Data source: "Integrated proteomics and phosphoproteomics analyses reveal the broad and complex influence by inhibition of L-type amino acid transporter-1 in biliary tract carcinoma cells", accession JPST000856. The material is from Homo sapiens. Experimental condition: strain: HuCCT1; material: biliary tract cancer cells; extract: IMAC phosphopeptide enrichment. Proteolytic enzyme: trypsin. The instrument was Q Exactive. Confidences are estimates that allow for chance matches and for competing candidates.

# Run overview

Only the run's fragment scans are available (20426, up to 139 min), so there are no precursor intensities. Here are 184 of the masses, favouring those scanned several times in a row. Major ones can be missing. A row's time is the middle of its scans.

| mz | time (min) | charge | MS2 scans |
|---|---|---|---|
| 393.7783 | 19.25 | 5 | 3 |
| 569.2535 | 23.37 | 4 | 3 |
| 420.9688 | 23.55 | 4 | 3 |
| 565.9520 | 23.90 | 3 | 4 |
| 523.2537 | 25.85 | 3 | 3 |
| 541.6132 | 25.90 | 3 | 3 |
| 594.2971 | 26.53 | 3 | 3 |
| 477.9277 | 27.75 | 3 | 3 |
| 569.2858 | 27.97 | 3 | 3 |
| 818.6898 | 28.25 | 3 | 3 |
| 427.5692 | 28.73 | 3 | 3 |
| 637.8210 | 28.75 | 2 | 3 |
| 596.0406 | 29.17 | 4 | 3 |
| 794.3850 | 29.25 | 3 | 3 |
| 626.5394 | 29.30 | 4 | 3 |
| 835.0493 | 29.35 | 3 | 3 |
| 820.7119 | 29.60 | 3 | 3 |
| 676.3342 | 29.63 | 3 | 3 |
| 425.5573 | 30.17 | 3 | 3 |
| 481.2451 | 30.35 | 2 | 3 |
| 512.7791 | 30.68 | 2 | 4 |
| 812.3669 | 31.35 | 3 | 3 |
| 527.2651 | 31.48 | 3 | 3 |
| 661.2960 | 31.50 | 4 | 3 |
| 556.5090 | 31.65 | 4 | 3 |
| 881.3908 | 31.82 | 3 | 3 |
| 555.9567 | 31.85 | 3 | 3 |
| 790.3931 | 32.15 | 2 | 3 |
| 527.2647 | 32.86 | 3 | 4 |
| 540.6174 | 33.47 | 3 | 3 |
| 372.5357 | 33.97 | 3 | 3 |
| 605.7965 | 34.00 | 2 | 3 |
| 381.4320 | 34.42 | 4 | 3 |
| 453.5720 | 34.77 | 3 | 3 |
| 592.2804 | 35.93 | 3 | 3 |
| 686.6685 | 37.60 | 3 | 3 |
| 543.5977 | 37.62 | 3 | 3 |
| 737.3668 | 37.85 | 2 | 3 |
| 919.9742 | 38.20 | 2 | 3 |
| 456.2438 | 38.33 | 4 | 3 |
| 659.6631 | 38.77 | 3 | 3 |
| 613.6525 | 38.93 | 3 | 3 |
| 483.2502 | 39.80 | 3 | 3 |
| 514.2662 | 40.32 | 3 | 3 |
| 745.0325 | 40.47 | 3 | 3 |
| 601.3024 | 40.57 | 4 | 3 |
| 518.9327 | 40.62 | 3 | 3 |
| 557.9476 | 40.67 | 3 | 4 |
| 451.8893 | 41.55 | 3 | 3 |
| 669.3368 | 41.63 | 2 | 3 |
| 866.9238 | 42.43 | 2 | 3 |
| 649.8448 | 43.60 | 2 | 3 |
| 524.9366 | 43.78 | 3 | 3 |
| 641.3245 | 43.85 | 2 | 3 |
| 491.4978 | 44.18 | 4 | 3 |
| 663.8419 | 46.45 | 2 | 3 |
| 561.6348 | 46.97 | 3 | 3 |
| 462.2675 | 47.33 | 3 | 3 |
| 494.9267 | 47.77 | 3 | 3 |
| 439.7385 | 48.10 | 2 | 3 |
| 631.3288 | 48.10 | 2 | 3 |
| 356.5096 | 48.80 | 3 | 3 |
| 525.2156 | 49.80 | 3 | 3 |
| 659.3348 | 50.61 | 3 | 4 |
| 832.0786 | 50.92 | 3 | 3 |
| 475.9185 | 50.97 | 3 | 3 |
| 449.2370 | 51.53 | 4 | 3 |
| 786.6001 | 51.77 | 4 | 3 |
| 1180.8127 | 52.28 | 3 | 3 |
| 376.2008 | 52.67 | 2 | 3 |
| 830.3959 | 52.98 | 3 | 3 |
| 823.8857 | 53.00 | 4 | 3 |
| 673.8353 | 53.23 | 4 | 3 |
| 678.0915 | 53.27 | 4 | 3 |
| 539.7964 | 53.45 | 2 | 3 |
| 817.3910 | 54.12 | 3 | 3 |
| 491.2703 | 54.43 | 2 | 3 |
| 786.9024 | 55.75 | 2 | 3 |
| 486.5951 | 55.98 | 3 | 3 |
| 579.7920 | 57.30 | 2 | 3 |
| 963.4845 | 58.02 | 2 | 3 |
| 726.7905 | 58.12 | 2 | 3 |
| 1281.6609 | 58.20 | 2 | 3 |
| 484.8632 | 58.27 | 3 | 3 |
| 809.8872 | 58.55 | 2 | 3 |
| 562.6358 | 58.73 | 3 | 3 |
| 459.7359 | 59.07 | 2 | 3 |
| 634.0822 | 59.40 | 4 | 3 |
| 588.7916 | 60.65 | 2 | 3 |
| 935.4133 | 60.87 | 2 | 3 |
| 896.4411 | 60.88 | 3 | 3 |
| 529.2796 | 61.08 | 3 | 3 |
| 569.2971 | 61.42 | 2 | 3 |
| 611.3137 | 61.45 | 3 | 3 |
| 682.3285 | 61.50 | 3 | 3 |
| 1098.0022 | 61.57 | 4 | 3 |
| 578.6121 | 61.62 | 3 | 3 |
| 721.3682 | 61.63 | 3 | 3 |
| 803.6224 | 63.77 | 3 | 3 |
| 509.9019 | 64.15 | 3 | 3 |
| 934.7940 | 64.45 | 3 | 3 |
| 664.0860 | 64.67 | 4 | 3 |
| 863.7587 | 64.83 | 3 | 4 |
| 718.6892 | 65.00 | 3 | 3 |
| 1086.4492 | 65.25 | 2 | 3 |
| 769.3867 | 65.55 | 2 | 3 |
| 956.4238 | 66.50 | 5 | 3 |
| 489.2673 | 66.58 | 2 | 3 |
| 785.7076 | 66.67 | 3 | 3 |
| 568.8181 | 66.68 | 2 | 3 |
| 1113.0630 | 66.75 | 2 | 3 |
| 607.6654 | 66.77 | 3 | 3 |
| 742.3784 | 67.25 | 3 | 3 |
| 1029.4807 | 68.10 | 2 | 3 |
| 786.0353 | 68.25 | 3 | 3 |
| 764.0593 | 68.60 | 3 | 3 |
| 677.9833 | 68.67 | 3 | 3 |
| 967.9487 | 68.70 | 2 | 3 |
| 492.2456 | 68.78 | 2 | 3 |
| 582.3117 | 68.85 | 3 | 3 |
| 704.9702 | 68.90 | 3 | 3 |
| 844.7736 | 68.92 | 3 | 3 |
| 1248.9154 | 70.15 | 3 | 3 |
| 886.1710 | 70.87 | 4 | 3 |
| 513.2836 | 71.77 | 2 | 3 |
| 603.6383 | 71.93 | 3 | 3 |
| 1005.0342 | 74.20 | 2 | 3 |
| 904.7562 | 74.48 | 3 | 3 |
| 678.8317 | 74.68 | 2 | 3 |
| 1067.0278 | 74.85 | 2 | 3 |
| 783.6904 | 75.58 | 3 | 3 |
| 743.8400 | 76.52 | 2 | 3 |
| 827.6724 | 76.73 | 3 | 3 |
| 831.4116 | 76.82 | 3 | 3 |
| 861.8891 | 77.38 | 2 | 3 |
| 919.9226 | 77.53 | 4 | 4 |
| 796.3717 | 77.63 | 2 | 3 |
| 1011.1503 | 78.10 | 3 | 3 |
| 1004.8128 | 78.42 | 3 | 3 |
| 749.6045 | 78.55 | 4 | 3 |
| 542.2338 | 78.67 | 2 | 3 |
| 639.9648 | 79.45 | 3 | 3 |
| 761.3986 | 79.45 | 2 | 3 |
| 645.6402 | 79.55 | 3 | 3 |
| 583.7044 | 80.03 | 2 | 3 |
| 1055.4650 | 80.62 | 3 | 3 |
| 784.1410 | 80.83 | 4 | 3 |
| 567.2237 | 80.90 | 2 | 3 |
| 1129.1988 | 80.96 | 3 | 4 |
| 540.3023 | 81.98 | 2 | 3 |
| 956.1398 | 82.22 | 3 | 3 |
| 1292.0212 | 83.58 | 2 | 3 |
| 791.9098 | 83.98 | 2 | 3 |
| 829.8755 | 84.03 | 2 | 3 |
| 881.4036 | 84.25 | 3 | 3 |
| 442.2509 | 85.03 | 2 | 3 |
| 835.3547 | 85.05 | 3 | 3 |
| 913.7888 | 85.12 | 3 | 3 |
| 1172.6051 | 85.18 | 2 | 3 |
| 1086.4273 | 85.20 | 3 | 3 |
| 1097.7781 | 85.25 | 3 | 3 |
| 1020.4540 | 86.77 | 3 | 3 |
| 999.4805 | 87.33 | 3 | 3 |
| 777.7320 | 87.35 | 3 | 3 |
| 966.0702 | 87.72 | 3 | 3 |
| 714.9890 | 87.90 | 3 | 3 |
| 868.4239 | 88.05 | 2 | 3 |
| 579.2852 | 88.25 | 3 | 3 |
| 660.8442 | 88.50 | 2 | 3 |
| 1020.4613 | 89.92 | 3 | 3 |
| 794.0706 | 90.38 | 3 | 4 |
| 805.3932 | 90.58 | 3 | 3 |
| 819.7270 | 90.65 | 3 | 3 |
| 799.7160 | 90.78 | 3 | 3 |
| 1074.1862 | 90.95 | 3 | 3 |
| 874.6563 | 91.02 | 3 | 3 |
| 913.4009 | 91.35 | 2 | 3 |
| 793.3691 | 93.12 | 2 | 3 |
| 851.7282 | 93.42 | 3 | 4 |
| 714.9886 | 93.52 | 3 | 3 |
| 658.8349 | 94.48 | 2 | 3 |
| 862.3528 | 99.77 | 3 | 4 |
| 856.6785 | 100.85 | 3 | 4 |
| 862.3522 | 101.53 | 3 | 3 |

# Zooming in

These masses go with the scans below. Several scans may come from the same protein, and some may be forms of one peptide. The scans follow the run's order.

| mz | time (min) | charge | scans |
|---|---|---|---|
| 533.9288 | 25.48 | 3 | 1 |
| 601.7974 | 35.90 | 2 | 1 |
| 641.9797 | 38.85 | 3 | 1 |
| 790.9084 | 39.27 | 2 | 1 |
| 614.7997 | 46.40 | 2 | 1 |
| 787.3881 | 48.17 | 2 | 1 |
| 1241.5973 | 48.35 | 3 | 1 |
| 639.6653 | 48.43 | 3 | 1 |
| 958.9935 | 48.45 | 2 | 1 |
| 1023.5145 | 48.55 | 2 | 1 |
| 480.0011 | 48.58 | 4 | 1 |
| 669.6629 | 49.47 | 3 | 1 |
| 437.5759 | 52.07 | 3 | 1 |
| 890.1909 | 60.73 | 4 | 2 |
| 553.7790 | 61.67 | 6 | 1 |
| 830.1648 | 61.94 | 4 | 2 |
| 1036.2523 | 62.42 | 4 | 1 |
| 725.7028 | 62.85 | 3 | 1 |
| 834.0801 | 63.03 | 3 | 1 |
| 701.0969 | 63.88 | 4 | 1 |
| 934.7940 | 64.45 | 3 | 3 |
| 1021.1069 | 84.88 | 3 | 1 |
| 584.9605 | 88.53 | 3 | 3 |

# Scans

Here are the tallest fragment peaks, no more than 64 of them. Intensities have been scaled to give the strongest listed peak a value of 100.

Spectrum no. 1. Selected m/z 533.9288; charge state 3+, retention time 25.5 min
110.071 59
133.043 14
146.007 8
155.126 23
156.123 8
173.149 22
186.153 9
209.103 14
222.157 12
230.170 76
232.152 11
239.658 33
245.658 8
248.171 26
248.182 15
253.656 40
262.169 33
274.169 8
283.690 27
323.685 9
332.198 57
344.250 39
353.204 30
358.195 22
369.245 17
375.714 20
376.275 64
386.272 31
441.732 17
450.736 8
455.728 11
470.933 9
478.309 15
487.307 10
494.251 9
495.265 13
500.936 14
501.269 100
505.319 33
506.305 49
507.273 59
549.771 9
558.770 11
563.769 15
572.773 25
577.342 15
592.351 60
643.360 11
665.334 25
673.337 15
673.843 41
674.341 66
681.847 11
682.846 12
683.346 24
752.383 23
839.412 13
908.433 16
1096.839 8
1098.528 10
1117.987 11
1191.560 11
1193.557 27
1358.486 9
Assignment: [TMT6plex]-RHAS[Phospho]SC[Carbamidomethyl]SEK[TMT6plex]
Estimated confidence: very high
Explained peaks: 376.275: y1 +K[TMT6plex]; 505.319: y2 +E; 592.351: y3 +S; 752.383: y4 +C[Carbamidomethyl]; 839.412: y5 +S; 386.272: b1 +[TMT6plex]-R; 262.169: b2^2 +H; 487.307: y2-H2O; 908.433: y6-H3PO4; 558.770: y8-H3PO4^2; 506.305: b2-NH3; 253.656: b2-NH3^2; 577.342: b3-NH3; 332.198: b4-H3PO4^2; 375.714: b5-H3PO4^2; 455.728: b6-H3PO4^2; 563.769: b8-H3PO4^2; 501.269: parent-H3PO4^3; 209.103: int(HA); 110.071: imm(H); 133.043: imm(C(cam)); 230.170: whole tag

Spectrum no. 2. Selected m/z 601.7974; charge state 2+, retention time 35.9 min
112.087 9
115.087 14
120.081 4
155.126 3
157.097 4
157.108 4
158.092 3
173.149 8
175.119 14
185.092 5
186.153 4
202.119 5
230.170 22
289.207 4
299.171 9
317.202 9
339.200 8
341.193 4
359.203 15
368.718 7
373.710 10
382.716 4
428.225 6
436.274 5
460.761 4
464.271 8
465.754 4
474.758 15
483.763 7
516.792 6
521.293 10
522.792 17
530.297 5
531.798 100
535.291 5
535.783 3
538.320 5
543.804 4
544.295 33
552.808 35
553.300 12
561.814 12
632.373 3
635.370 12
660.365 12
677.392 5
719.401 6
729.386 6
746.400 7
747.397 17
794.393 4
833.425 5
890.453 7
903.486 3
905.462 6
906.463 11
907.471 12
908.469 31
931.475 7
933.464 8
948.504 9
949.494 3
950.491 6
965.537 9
Assignment: [TMT6plex]-SFGRS[Phospho]PSR
Estimated confidence: high
Also possible: [TMT6plex]-SFGRSPS[Phospho]R - very low
Positional isomers that this scan does not fully resolve.
Explained peaks for the first candidate: 175.119: y1 +R; 359.203: y3 +PS; 317.202: b1 +[TMT6plex]-S; 464.271: b2 +F; 521.293: b3 +G; 677.392: b4 +R; 339.200: b4^2; 157.108: y1-H2O; 158.092: y1-NH3; 341.193: y3-H2O; 428.225: y4-H3PO4; 660.365: b4-NH3; 373.710: b5-H3PO4^2; 465.754: b7-H3PO4^2; 289.207: a1; 436.274: a2; 552.808: parent-H3PO4^2; 112.087: imm(R-NH3); 120.081: imm(F); 230.170: whole tag

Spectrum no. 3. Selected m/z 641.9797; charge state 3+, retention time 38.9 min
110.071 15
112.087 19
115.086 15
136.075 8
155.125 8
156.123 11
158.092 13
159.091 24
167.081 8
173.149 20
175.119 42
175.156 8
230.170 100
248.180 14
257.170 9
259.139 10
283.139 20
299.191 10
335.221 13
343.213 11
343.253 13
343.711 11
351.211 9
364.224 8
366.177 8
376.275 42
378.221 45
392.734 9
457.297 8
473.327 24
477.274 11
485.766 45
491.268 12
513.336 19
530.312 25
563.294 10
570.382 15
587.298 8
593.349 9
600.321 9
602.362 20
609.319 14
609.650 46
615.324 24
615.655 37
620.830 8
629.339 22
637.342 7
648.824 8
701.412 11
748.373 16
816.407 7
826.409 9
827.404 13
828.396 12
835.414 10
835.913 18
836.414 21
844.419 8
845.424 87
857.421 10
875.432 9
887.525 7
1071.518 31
Assignment: [TMT6plex]-LNS[Phospho]SENGEDRHK[TMT6plex]
Estimated confidence: low
Also possible: [TMT6plex]-LNSS[Phospho]ENGEDRHK[TMT6plex] - low
Positional isomers that this scan does not fully resolve.
Explained peaks for the first candidate: 376.275: y1 +K[TMT6plex]; 513.336: y2 +H; 257.170: y2^2; 335.221: y3^2 +R; 392.734: y4^2 +D; 485.766: y6^2 +GE; 343.253: b1 +[TMT6plex]-L; 457.297: b2 +N; 609.319: parent-H3PO4^3; 110.071: imm(H); 112.087: imm(R-NH3); 230.170: whole tag

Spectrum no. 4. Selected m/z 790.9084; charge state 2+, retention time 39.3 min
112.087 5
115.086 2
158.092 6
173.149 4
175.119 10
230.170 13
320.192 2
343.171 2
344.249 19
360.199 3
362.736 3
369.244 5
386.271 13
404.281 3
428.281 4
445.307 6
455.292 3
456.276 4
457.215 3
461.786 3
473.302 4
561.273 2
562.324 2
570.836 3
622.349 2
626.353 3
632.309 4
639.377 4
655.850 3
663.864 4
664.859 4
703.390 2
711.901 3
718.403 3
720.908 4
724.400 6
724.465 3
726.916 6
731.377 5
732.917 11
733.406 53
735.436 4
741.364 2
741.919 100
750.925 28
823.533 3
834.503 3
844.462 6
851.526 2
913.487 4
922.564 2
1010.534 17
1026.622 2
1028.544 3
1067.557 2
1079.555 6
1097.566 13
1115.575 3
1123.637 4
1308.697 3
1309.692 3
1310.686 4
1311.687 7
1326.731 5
Assignment: [TMT6plex]-RSPS[Phospho]IVASNQGR
Estimated confidence: very high
Explained peaks: 175.119: y1 +R; 360.199: y3 +QG; 561.273: y5 +SN; 632.309: y6 +A; 731.377: y7 +V; 844.462: y8 +I; 386.271: b1 +[TMT6plex]-R; 473.302: b2 +S; 158.092: y1-NH3; 343.171: y3-NH3; 457.215: y4-NH3; 913.487: y9-H3PO4; 1010.534: y10-H3PO4; 1097.566: y11-H3PO4; 455.292: b2-H2O; 456.276: b2-NH3; 639.377: b4-H3PO4; 851.526: b6-H3PO4; 922.564: b7-H3PO4; 461.786: b7-H3PO4^2; 1123.637: b9-H3PO4; 562.324: b9-H3PO4^2; 626.353: b10-H3PO4^2; 445.307: a2; 741.919: parent-H3PO4^2; 112.087: imm(R-NH3); 230.170: whole tag

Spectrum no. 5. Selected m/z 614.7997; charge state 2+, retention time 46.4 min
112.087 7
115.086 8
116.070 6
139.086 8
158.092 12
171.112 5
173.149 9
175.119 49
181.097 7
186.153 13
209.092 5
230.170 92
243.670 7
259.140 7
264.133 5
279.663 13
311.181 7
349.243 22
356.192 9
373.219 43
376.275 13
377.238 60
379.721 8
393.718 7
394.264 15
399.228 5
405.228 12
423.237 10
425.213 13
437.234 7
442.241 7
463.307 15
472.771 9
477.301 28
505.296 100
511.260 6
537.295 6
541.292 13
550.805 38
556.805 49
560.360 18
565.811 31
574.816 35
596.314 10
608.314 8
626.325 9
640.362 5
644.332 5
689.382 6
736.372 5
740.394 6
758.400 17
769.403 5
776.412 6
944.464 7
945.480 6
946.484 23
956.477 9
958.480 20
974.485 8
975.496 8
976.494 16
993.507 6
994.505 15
Assignment: [TMT6plex]-FQPSS[Phospho]PTR
Estimated confidence: very high
Explained peaks: 175.119: y1 +R; 373.219: y3 +PT; 377.238: b1 +[TMT6plex]-F; 505.296: b2 +Q; 689.382: b4 +PS; 158.092: y1-NH3; 259.140: y2-NH3; 356.192: y3-NH3; 442.241: y4-H3PO4; 626.325: y6-H3PO4; 758.400: b5-H3PO4; 349.243: a1; 477.301: a2; 565.811: parent-H3PO4^2; 112.087: imm(R-NH3); 230.170: whole tag

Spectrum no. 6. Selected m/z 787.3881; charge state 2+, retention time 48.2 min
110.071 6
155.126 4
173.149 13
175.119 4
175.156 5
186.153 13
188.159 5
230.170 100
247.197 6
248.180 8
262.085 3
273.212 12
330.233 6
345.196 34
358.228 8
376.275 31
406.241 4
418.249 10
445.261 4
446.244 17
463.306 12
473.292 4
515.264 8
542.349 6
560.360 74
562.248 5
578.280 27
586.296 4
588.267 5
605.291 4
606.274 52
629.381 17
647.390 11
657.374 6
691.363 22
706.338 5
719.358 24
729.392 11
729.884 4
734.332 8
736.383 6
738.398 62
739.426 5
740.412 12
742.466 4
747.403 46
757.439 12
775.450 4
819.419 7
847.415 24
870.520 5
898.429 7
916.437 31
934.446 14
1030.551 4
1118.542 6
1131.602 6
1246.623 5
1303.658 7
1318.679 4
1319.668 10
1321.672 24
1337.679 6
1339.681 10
Assignment: [TMT6plex]-DTC[Carbamidomethyl]IQS[Phospho]PSK[TMT6plex]
Estimated confidence: very high
Explained peaks: 376.275: y1 +K[TMT6plex]; 463.306: y2 +S; 560.360: y3 +P; 345.196: b1 +[TMT6plex]-D; 446.244: b2 +T; 606.274: b3 +C[Carbamidomethyl]; 719.358: b4 +I; 847.415: b5 +Q; 542.349: y3-H2O; 629.381: y4-H3PO4; 757.439: y5-H3PO4; 870.520: y6-H3PO4; 1030.551: y7-H3PO4; 1131.602: y8-H3PO4; 588.267: b3-H2O; 916.437: b6-H3PO4; 418.249: a2; 578.280: a3; 691.363: a4; 819.419: a5; 738.398: parent-H3PO4^2; 262.085: int(TC[Carbamidomethyl]); 230.170: whole tag

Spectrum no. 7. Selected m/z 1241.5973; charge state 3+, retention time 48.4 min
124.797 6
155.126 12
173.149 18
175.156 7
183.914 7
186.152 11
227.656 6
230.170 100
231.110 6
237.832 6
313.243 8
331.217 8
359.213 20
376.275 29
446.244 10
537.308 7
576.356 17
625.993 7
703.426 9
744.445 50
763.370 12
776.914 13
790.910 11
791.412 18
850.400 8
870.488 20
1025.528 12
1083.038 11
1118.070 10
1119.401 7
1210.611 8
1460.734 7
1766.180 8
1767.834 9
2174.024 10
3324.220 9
Assignment: [TMT6plex]-ESSTESSQSAK[TMT6plex]PVSGQDTSGNTEGS[Phospho]PAAEK[TMT6plex] at M+2
Estimated confidence: high
Explained peaks: 376.275: y1 +K[TMT6plex]; 576.356: y3 +AE; 744.445: y5 +PA; 359.213: b1 +[TMT6plex]-E; 446.244: b2 +S; 763.370: b5 +STE; 850.400: b6 +S; 790.910: b11^2; 870.488: y7-H3PO4; 331.217: a1; 230.170: whole tag; 791.412: b11^2 13C

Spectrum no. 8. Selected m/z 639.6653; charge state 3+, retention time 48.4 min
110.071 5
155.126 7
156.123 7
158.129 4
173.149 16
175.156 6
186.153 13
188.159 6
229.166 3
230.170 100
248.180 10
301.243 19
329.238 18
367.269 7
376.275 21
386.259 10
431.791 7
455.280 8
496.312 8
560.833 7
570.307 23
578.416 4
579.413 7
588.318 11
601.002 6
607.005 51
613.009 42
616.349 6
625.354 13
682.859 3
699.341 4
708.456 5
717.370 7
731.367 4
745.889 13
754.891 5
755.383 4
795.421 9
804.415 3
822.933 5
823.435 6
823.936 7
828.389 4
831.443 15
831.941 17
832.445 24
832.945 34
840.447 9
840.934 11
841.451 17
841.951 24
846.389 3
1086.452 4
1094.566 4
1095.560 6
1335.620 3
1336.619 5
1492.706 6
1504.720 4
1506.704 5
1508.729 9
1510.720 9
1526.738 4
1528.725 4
Assignment: [TMT6plex]-VGS[Phospho]DEEEEK[TMT6plex]K[TMT6plex]
Estimated confidence: very high
Explained peaks: 376.275: y1 +K[TMT6plex]; 367.269: y2^2 +K[TMT6plex]; 431.791: y3^2 +E; 496.312: y4^2 +E; 560.833: y5^2 +E; 625.354: y6^2 +E; 329.238: b1 +[TMT6plex]-V; 386.259: b2 +G; 616.349: y6-H2O^2; 745.889: y9-H3PO4^2; 455.280: b3-H3PO4; 570.307: b4-H3PO4; 828.389: b6-H3PO4; 301.243: a1; 607.005: parent-H3PO4^3; 230.170: whole tag

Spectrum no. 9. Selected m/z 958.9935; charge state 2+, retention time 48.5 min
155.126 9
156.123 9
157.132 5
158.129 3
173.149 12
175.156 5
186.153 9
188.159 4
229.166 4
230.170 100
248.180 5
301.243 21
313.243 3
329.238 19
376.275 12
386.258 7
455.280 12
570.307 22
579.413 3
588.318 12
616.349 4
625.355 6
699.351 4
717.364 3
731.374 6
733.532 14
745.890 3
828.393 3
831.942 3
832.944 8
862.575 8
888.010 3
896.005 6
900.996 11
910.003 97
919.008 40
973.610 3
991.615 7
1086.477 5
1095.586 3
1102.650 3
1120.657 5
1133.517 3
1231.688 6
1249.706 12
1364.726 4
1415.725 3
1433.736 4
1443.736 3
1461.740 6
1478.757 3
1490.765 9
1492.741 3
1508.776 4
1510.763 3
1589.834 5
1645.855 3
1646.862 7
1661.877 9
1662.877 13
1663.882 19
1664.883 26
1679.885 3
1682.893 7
The same neutral mass as scan 8, at another charge and at about the same time. The peaks in common include that scan's b1, b2, y1 and y6^2.
Assignment: [TMT6plex]-VGS[Phospho]DEEEEK[TMT6plex]K[TMT6plex]
Estimated confidence: very high
Explained peaks: 376.275: y1 +K[TMT6plex]; 733.532: y2 +K[TMT6plex]; 862.575: y3 +E; 991.615: y4 +E; 1120.657: y5 +E; 1249.706: y6 +E; 625.355: y6^2; 1364.726: y7 +D; 329.238: b1 +[TMT6plex]-V; 386.258: b2 +G; 973.610: y4-H2O; 1102.650: y5-H2O; 1231.688: y6-H2O; 616.349: y6-H2O^2; 1433.736: y8-H3PO4; 1490.765: y9-H3PO4; 745.890: y9-H3PO4^2; 455.280: b3-H3PO4; 570.307: b4-H3PO4; 699.351: b5-H3PO4; 828.393: b6-H3PO4; 1086.477: b8-H3PO4; 1443.736: b9-H3PO4; 301.243: a1; 910.003: parent-H3PO4^2; 230.170: whole tag

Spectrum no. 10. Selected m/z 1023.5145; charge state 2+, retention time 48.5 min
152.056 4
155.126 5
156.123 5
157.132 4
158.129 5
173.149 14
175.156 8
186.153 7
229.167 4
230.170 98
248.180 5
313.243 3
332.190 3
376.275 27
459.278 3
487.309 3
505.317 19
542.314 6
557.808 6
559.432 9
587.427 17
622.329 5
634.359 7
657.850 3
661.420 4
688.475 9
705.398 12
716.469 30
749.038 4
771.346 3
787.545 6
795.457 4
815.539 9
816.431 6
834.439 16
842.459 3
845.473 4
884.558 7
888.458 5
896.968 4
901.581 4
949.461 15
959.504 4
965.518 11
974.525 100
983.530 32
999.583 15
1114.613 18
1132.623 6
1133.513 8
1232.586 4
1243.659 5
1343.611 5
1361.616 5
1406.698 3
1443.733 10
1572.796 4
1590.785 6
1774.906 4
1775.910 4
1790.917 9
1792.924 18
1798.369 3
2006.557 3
Assignment: [TMT6plex]-K[TMT6plex]EVS[Phospho]DDEAEEK[TMT6plex]
Estimated confidence: very high
Explained peaks: 376.275: y1 +K[TMT6plex]; 505.317: y2 +E; 634.359: y3 +E; 705.398: y4 +A; 834.439: y5 +E; 949.461: y6 +D; 587.427: b1 +[TMT6plex]-K[TMT6plex]; 716.469: b2 +E; 815.539: b3 +V; 487.309: y2-H2O; 816.431: y5-H2O; 1133.513: y8-H3PO4; 1232.586: y9-H3PO4; 1361.616: y10-H3PO4; 884.558: b4-H3PO4; 999.583: b5-H3PO4; 1114.613: b6-H3PO4; 557.808: b6-H3PO4^2; 1243.659: b7-H3PO4; 622.329: b7-H3PO4^2; 657.850: b8-H3PO4^2; 1443.733: b9-H3PO4; 559.432: a1; 688.475: a2; 787.545: a3; 974.525: parent-H3PO4^2; 230.170: whole tag

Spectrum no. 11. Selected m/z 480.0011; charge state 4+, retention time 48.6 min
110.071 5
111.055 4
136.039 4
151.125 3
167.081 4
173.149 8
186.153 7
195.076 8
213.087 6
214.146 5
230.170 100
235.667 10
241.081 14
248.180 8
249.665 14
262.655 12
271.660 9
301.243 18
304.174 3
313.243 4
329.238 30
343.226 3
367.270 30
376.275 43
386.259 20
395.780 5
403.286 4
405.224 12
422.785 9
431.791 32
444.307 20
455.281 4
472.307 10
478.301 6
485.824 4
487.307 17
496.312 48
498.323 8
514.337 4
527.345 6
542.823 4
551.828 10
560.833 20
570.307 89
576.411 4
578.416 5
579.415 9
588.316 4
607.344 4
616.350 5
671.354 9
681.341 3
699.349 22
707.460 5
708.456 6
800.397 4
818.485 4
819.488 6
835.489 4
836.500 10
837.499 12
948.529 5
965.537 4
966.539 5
Same neutral mass as scan 8, at another charge and at about the same time. The peaks in common include scan 8's b1, b2, y1, y2^2, y3^2, y4^2 and y5^2.
Assignment: [TMT6plex]-VGS[Phospho]DEEEEK[TMT6plex]K[TMT6plex]
Estimated confidence: very high
Explained peaks: 376.275: y1 +K[TMT6plex]; 367.270: y2^2 +K[TMT6plex]; 431.791: y3^2 +E; 496.312: y4^2 +E; 560.833: y5^2 +E; 329.238: b1 +[TMT6plex]-V; 386.259: b2 +G; 422.785: y3-H2O^2; 487.307: y4-H2O^2; 551.828: y5-H2O^2; 616.350: y6-H2O^2; 455.281: b3-H3PO4; 570.307: b4-H3PO4; 699.349: b5-H3PO4; 301.243: a1; 230.170: whole tag

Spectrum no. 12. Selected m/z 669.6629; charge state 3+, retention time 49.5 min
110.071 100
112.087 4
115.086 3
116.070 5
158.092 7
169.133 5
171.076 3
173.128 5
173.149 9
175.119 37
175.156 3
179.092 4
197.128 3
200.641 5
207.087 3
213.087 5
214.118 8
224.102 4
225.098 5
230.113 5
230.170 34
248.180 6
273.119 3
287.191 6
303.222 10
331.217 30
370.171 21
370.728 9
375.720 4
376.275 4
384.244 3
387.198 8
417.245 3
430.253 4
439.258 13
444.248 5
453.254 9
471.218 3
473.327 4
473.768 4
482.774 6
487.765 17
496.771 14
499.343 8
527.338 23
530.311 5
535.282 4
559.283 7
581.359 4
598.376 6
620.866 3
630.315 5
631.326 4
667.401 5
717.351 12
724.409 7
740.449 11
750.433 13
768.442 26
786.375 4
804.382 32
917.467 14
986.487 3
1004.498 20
Assignment: [TMT6plex]-TPVAS[Phospho]THSISSAATPDR
Estimated confidence: moderate
Also possible: [TMT6plex]-TPVAST[Phospho]HSISSAATPDR - very low
Positional isomers that this scan does not fully resolve.
Explained peaks for the first candidate: 175.119: y1 +R; 387.198: y3 +PD; 559.283: y5 +AT; 630.315: y6 +A; 717.351: y7 +S; 804.382: y8 +S; 917.467: y9 +I; 1004.498: y10 +S; 331.217: b1 +[TMT6plex]-T; 527.338: b3 +PV; 598.376: b4 +A; 158.092: y1-NH3; 273.119: y2-NH3; 370.171: y3-NH3; 471.218: y4-NH3; 786.375: y8-H2O; 986.487: y10-H2O; 667.401: b5-H3PO4; 768.442: b6-H3PO4; 453.254: b7-H3PO4^2; 496.771: b8-H3PO4^2; 303.222: a1; 499.343: a3; 169.133: int(PV-CO); 197.128: int(PV); 207.087: int(HS-H2O); 213.087: int(PD); 225.098: int(HS); 230.113: int(SAA); 110.071: imm(H); 112.087: imm(R-NH3); 230.170: whole tag

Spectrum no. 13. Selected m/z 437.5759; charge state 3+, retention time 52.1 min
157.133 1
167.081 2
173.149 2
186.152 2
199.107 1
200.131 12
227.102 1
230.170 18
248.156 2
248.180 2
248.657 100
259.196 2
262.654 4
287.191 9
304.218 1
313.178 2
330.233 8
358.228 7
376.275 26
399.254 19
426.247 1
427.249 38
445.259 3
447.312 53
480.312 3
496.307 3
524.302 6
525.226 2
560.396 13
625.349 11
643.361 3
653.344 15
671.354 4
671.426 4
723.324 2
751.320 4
Assignment: [TMT6plex]-GAS[Phospho]PELAK[TMT6plex]
Estimated confidence: very high
Explained peaks: 376.275: y1 +K[TMT6plex]; 447.312: y2 +A; 560.396: y3 +L; 287.191: b1 +[TMT6plex]-G; 358.228: b2 +A; 525.226: b3 +S[Phospho]; 751.320: b5 +PE; 671.426: y4-H2O; 427.249: b3-H3PO4; 524.302: b4-H3PO4; 653.344: b5-H3PO4; 259.196: a1; 330.233: a2; 723.324: a5; 199.107: int(PE-CO); 227.102: int(PE); 230.170: whole tag

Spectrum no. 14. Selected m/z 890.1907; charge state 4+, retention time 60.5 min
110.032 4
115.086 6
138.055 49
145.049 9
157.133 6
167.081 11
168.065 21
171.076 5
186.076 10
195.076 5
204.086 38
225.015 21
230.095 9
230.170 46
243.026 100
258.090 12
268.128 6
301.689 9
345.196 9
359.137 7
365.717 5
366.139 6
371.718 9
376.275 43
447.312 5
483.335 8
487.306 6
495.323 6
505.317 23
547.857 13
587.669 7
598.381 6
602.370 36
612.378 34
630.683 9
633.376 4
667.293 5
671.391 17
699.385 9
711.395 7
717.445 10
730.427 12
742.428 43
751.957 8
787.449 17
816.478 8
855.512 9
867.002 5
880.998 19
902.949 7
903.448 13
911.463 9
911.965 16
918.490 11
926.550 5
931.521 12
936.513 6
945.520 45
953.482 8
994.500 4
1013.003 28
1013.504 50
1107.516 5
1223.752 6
Assignment: [TMT6plex]-DGLRAVMEC[Carbamidomethyl]RNVT[Phospho]HLLQQELT[Phospho]EAQK[TMT6plex]
Estimated confidence: low
Explained peaks: 671.391: b4; 742.428: b5 +A; 371.718: b5^2

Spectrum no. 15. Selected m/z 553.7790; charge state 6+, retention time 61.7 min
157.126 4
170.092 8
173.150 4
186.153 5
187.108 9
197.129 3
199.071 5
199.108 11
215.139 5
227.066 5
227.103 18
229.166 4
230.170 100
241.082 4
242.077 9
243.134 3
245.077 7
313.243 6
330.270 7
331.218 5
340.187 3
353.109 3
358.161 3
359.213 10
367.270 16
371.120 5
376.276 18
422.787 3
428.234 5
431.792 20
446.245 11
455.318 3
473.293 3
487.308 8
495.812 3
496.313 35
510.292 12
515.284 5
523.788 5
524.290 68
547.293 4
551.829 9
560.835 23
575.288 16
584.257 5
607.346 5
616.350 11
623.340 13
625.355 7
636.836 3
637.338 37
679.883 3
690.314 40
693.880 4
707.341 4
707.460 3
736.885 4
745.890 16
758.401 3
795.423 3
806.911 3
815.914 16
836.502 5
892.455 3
Compared with scan 11, this peptide measures about 1400.66 Da heavier. Recurring here: that scan's y1, y2^2, y3^2, y4^2 and y5^2.
Assignment: [TMT6plex]-ESEDK[TMT6plex]PEIEDVGS[Phospho]DEEEEK[TMT6plex]K[TMT6plex]
Estimated confidence: very high
Explained peaks: 376.276: y1 +K[TMT6plex]; 367.270: y2^2 +K[TMT6plex]; 431.792: y3^2 +E; 496.313: y4^2 +E; 560.835: y5^2 +E; 625.355: y6^2 +E; 359.213: b1 +[TMT6plex]-E; 446.245: b2 +S; 575.288: b3 +E; 690.314: b4 +D; 524.290: b5^2 +K[TMT6plex]; 637.338: b7^2 +PE; 693.880: b8^2 +I; 758.401: b9^2 +E; 815.914: b10^2 +D; 422.787: y3-H2O^2; 487.308: y4-H2O^2; 551.829: y5-H2O^2; 616.350: y6-H2O^2; 745.890: y9-H3PO4^2; 795.423: y10-H3PO4^2; 428.234: b2-H2O; 515.284: b5-H2O^2; 806.911: b10-H2O^2; 547.293: a3; 199.108: int(PE-CO); 215.139: int(EI-CO); 227.066: int(ED-H2O); 227.103: int(PE); 243.134: int(EI); 245.077: int(ED); 340.187: int(PEI); 358.161: int(IED); 455.318: int(K[TMT6plex]P); 473.293: int(DK[TMT6plex]); 584.257: int(PEIED); 230.170: whole tag

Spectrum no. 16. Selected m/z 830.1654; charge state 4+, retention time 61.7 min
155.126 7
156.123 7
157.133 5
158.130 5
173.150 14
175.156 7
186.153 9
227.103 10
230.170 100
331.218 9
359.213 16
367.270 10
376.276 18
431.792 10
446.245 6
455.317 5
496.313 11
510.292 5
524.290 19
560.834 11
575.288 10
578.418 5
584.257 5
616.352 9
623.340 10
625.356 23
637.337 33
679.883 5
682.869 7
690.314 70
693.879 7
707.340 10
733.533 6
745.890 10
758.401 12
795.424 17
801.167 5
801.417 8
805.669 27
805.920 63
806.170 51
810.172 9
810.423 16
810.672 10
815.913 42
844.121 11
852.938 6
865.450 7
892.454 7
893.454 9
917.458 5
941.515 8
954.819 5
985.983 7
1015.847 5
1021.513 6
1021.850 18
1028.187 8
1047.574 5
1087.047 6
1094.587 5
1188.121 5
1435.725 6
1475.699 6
Same neutral mass as scan 15, in a different charge state and at about the same time. Shared peaks include scan 15's b9^2, b10^2, y1, y2^2, y3^2, y4^2, y5^2 and y6^2.
Assignment: [TMT6plex]-ESEDK[TMT6plex]PEIEDVGS[Phospho]DEEEEK[TMT6plex]K[TMT6plex]
Estimated confidence: very high
Explained peaks: 376.276: y1 +K[TMT6plex]; 733.533: y2 +K[TMT6plex]; 367.270: y2^2; 431.792: y3^2 +E; 496.313: y4^2 +E; 560.834: y5^2 +E; 625.356: y6^2 +E; 682.869: y7^2 +D; 359.213: b1 +[TMT6plex]-E; 446.245: b2 +S; 575.288: b3 +E; 690.314: b4 +D; 1047.574: b5 +K[TMT6plex]; 524.290: b5^2; 637.337: b7^2 +PE; 693.879: b8^2 +I; 758.401: b9^2 +E; 815.913: b10^2 +D; 865.450: b11^2 +V; 616.352: y6-H2O^2; 745.890: y9-H3PO4^2; 795.424: y10-H3PO4^2; 852.938: y11-H3PO4^2; 917.458: y12-H3PO4^2; 1087.047: y15-H3PO4^2; 985.983: b14-H3PO4^2; 331.218: a1; 805.669: parent-H3PO4^4; 227.103: int(PE); 455.317: int(K[TMT6plex]P); 584.257: int(PEIED); 230.170: whole tag; 805.920: parent-H3PO4^4 13C; 806.170: parent-H3PO4^4 13C2

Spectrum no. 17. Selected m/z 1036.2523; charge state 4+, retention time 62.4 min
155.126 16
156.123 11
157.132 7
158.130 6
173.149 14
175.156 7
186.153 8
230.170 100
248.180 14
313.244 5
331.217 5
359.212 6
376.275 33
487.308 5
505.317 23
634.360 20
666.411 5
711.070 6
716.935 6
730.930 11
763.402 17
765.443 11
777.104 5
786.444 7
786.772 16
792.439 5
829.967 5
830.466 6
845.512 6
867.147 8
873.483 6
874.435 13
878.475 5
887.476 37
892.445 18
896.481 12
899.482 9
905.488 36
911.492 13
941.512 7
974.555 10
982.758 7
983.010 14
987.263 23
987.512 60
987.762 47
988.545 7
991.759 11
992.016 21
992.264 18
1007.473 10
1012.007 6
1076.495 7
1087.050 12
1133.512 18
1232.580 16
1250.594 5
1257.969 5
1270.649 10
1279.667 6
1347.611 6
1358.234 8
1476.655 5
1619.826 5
Assignment: [TMT6plex]-EK[TMT6plex]EEK[TMT6plex]ES[Phospho]EDK[TMT6plex]PEIEDVGS[Phospho]DEEEEK[TMT6plex]
Estimated confidence: very high
Explained peaks: 376.275: y1 +K[TMT6plex]; 505.317: y2 +E; 634.360: y3 +E; 763.402: y4 +E; 892.445: y5 +E; 1007.473: y6 +D; 359.212: b1 +[TMT6plex]-E; 845.512: b3 +K[TMT6plex]E; 974.555: b4 +E; 666.411: b5^2 +K[TMT6plex]; 730.930: b6^2 +E; 487.308: y2-H2O; 874.435: y5-H2O; 1076.495: y7-H3PO4; 1133.512: y8-H3PO4; 1232.580: y9-H3PO4; 1347.611: y10-H3PO4; 1476.655: y11-H3PO4; 1087.050: y15-H3PO4^2; 765.443: b7-H3PO4^2; 829.967: b8-H3PO4^2; 887.476: b9-H3PO4^2; 331.217: a1; 230.170: whole tag; 830.466: b8-H3PO4^2 13C

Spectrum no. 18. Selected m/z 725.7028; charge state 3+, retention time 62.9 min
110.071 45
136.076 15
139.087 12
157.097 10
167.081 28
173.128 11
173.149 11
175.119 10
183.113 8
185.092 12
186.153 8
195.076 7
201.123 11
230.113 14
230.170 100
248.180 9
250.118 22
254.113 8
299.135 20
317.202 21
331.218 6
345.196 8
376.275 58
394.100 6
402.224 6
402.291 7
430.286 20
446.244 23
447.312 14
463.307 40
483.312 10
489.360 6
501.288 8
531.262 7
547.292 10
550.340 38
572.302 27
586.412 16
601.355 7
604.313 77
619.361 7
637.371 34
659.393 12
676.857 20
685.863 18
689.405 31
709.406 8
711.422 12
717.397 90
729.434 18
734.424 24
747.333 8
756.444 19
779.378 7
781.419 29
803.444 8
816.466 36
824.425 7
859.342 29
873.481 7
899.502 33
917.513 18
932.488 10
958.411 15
Assignment: [TMT6plex]-DGVY[Phospho]DVPLHNPPDAK[TMT6plex]
Estimated confidence: high
Explained peaks: 376.275: y1 +K[TMT6plex]; 447.312: y2 +A; 659.393: y4 +PD; 756.444: y5 +P; 345.196: b1 +[TMT6plex]-D; 501.288: b3 +GV; 859.342: b5 +Y[Phospho]D; 958.411: b6 +V; 430.286: y2-NH3; 317.202: a1; 110.071: imm(H); 136.076: imm(Y); 230.170: whole tag
Further peaks fit a co-eluting peptide: [TMT6plex]-TDTGIVTVEQS[Phospho]PSSSK[TMT6plex]/3 at m/z 725.37, with 446.244: b2; 463.307: y2; 547.292: b3; 550.340: y3; 604.313: b4; 637.371: y4; 717.397: b5; 734.424: y5; 816.466: b6; 917.513: b7

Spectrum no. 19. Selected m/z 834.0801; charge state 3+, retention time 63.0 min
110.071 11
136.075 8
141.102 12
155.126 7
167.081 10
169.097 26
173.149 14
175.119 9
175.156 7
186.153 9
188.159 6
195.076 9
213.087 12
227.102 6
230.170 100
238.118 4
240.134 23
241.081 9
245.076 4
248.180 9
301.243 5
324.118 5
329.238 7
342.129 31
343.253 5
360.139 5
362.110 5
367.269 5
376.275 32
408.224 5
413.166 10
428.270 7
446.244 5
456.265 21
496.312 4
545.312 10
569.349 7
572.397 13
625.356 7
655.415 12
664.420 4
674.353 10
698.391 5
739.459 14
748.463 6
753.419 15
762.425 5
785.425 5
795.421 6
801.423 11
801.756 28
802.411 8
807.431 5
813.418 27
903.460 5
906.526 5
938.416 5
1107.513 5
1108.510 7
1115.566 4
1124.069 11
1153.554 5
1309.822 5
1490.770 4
Compared with scan 11, the neutral mass is about 583.24 Da heavier. Shared peaks include scan 11's y1, y2^2 and y4^2.
Assignment: [TMT6plex]-PEIEDVGS[Phospho]DEEEEK[TMT6plex]K[TMT6plex]
Estimated confidence: very high
Explained peaks: 376.275: y1 +K[TMT6plex]; 367.269: y2^2 +K[TMT6plex]; 496.312: y4^2 +EE; 625.356: y6^2 +EE; 456.265: b2 +[TMT6plex]-PE; 569.349: b3 +I; 698.391: b4 +E; 813.418: b5 +D; 674.353: y7-NH3^2; 1490.770: y9-H3PO4; 1153.554: b9-H3PO4; 428.270: a2; 785.425: a5; 801.423: parent-H3PO4^3; 230.170: whole tag; 801.756: parent-H3PO4^3 13C

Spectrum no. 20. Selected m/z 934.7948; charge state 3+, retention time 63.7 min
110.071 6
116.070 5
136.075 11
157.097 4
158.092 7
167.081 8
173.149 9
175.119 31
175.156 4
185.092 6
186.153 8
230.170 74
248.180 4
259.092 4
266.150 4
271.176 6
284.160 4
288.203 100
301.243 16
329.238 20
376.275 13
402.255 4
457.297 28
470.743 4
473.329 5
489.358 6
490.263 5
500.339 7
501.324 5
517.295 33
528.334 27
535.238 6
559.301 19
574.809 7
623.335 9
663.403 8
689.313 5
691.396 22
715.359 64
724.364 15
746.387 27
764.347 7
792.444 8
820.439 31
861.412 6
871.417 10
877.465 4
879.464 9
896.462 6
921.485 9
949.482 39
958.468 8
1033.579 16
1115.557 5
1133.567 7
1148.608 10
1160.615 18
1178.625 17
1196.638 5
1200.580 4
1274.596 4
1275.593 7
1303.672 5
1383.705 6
Assignment: [TMT6plex]-VQAYEEPSVASS[Phospho]PN[Deamidated]GK[TMT6plex]ESDLR
Estimated confidence: high
Explained peaks: 175.119: y1 +R; 288.203: y2 +L; 490.263: y4 +SD; 1033.579: y7 +GK[TMT6plex]E; 517.295: y7^2; 1148.608: y8 +N[Deamidated]; 574.809: y8^2; 623.335: y9^2 +P; 329.238: b1 +[TMT6plex]-V; 457.297: b2 +Q; 528.334: b3 +A; 691.396: b4 +Y; 820.439: b5 +E; 949.482: b6 +E; 1133.567: b8 +PS; 1303.672: b10 +VA; 1200.580: b18^2; 158.092: y1-NH3; 271.176: y2-NH3; 1115.557: b8-H2O; 301.243: a1; 500.339: a3; 663.403: a4; 792.444: a5; 921.485: a6; 157.097: int(PS-CO); 167.081: int(PS-H2O); 185.092: int(PS); 259.092: int(EE); 266.150: int(PSV-H2O); 284.160: int(PSV); 136.075: imm(Y); 230.170: whole tag

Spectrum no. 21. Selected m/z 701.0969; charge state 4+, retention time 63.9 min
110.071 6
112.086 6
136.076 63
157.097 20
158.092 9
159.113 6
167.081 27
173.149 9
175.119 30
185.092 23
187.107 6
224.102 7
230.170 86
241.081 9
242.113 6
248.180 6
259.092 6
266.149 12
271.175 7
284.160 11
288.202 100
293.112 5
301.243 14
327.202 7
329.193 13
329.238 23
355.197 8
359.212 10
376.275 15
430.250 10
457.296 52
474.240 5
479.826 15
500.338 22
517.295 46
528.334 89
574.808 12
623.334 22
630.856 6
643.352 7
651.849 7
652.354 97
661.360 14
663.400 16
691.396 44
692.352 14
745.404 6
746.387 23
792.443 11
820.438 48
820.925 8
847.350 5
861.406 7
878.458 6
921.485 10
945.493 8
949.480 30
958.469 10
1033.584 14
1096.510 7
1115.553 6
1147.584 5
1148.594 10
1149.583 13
Assignment: [TMT6plex]-VQAYEEPSVASS[Phospho]PNGK[TMT6plex]ESDLR
Estimated confidence: low
Also possible: [TMT6plex]-VQAYEEPS[Phospho]VASSPNGK[TMT6plex]ESDLR - very low; [TMT6plex]-VQAYEEPSVAS[Phospho]SPNGK[TMT6plex]ESDLR - very low
Positional isomers that this scan does not fully resolve.
Explained peaks for the first candidate: 175.119: y1 +R; 288.202: y2 +L; 1033.584: y7; 517.295: y7^2; 329.238: b1 +[TMT6plex]-V; 457.296: b2 +Q; 528.334: b3 +A; 691.396: b4 +Y; 820.438: b5 +E; 949.480: b6 +E; 158.092: y1-NH3; 271.175: y2-NH3; 1115.553: b8-H2O; 301.243: a1; 500.338: a3; 663.400: a4; 792.443: a5; 921.485: a6; 157.097: int(PS-CO); 159.113: int(SV-CO); 167.081: int(PS-H2O); 185.092: int(PS); 187.107: int(SV); 241.081: int(EE-H2O); 259.092: int(EE); 266.149: int(PSV-H2O); 284.160: int(PSV); 293.112: int(YE); 355.197: int(PSVA); 112.086: imm(R-NH3); 136.076: imm(Y); 230.170: whole tag

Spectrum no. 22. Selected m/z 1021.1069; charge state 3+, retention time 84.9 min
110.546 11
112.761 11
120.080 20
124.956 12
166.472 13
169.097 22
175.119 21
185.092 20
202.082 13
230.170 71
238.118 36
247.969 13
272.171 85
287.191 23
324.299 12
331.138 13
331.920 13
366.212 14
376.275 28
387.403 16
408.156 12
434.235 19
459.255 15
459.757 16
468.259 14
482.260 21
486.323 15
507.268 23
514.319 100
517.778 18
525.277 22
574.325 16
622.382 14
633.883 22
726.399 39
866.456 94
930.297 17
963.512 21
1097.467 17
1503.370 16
Assignment: no confident match

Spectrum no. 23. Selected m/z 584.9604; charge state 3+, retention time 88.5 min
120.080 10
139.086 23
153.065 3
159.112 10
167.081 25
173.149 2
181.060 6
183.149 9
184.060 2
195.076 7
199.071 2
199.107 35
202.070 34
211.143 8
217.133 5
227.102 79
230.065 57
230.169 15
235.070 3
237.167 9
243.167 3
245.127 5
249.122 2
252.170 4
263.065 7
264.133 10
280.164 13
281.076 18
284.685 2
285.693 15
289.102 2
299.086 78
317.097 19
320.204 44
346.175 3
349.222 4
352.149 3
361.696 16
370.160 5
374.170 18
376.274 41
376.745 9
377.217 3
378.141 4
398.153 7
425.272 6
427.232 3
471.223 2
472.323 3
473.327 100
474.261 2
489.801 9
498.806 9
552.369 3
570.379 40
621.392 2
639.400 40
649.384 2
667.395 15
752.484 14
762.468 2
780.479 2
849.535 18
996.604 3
Assignment: unassigned

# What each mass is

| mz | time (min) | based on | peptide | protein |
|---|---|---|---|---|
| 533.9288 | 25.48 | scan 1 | [TMT6plex]-RHAS[Phospho]SC[Carbamidomethyl]SEK[TMT6plex] | AFAP1L1 |
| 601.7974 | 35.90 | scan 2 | [TMT6plex]-SFGRS[Phospho]PSR (site uncertain) | ZFC3H1 |
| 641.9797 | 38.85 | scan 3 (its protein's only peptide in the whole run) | [TMT6plex]-LNS[Phospho]SENGEDRHK[TMT6plex] (site uncertain) | RSRC2 (rests on one peptide) |
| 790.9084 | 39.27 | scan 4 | [TMT6plex]-RSPS[Phospho]IVASNQGR | AFAP1L1 |
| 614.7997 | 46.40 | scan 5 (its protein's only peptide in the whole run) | [TMT6plex]-FQPSS[Phospho]PTR | GTF3C2 (rests on one peptide) |
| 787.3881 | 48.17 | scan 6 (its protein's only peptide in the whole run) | [TMT6plex]-DTC[Carbamidomethyl]IQS[Phospho]PSK[TMT6plex] | CENPC (rests on one peptide) |
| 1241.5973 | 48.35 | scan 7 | [TMT6plex]-ESSTESSQSAK[TMT6plex]PVSGQDTSGNTEGS[Phospho]PAAEK[TMT6plex] at M+2 | CLCC1 |
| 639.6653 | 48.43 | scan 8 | [TMT6plex]-VGS[Phospho]DEEEEK[TMT6plex]K[TMT6plex] | HSP90AA1 (or a close relative) |
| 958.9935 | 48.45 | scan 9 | [TMT6plex]-VGS[Phospho]DEEEEK[TMT6plex]K[TMT6plex] | HSP90AA1 (or a close relative) |
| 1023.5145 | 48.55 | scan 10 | [TMT6plex]-K[TMT6plex]EVS[Phospho]DDEAEEK[TMT6plex] | HSP90AA1 |
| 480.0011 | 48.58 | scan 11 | [TMT6plex]-VGS[Phospho]DEEEEK[TMT6plex]K[TMT6plex] | HSP90AA1 (or a close relative) |
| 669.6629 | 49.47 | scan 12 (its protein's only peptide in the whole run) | [TMT6plex]-TPVAS[Phospho]THSISSAATPDR (site uncertain) | MARK3 (rests on one peptide) |
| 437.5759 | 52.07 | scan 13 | [TMT6plex]-GAS[Phospho]PELAK[TMT6plex] | AFAP1L1 |
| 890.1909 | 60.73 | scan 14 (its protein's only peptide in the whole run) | [TMT6plex]-DGLRAVMEC[Carbamidomethyl]RNVT[Phospho]HLLQQELT[Phospho]EAQK[TMT6plex] (uncertain) | BST2, if the peptide is right (rests on one peptide) |
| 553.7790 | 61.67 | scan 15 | [TMT6plex]-ESEDK[TMT6plex]PEIEDVGS[Phospho]DEEEEK[TMT6plex]K[TMT6plex] | HSP90AA1 |
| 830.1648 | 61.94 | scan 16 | [TMT6plex]-ESEDK[TMT6plex]PEIEDVGS[Phospho]DEEEEK[TMT6plex]K[TMT6plex] | HSP90AA1 |
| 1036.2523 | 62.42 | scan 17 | [TMT6plex]-EK[TMT6plex]EEK[TMT6plex]ES[Phospho]EDK[TMT6plex]PEIEDVGS[Phospho]DEEEEK[TMT6plex] | HSP90AA1 |
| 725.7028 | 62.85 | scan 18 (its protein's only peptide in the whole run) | [TMT6plex]-DGVY[Phospho]DVPLHNPPDAK[TMT6plex] | NEDD9 (rests on one peptide) |
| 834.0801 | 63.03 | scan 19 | [TMT6plex]-PEIEDVGS[Phospho]DEEEEK[TMT6plex]K[TMT6plex] | HSP90AA1 (or a close relative) |
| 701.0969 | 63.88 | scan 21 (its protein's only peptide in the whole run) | [TMT6plex]-VQAYEEPSVASS[Phospho]PNGK[TMT6plex]ESDLR (site uncertain) | POP1 (rests on one peptide) |
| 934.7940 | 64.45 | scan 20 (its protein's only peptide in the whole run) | [TMT6plex]-VQAYEEPSVASS[Phospho]PN[Deamidated]GK[TMT6plex]ESDLR | POP1 (rests on one peptide) |
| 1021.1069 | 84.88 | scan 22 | unknown | - |
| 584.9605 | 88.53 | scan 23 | unknown | - |

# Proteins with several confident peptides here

- Scans 1, 4 and 13: 3 peptides of Actin filament-associated protein 1-like 1 (AFAP1L1, Q8TED9). These scans cover residues 96-103, 580-588 and 744-755 of its 768 residues.
- Scans 8, 9, 10, 11, 15, 16, 17 and 19: 5 peptides of Heat shock protein HSP 90-alpha (HSP90AA1, P07900). These scans cover residues 228-238 and 246-270 of its 732 residues. 2 of the peptides could also come from a close relative.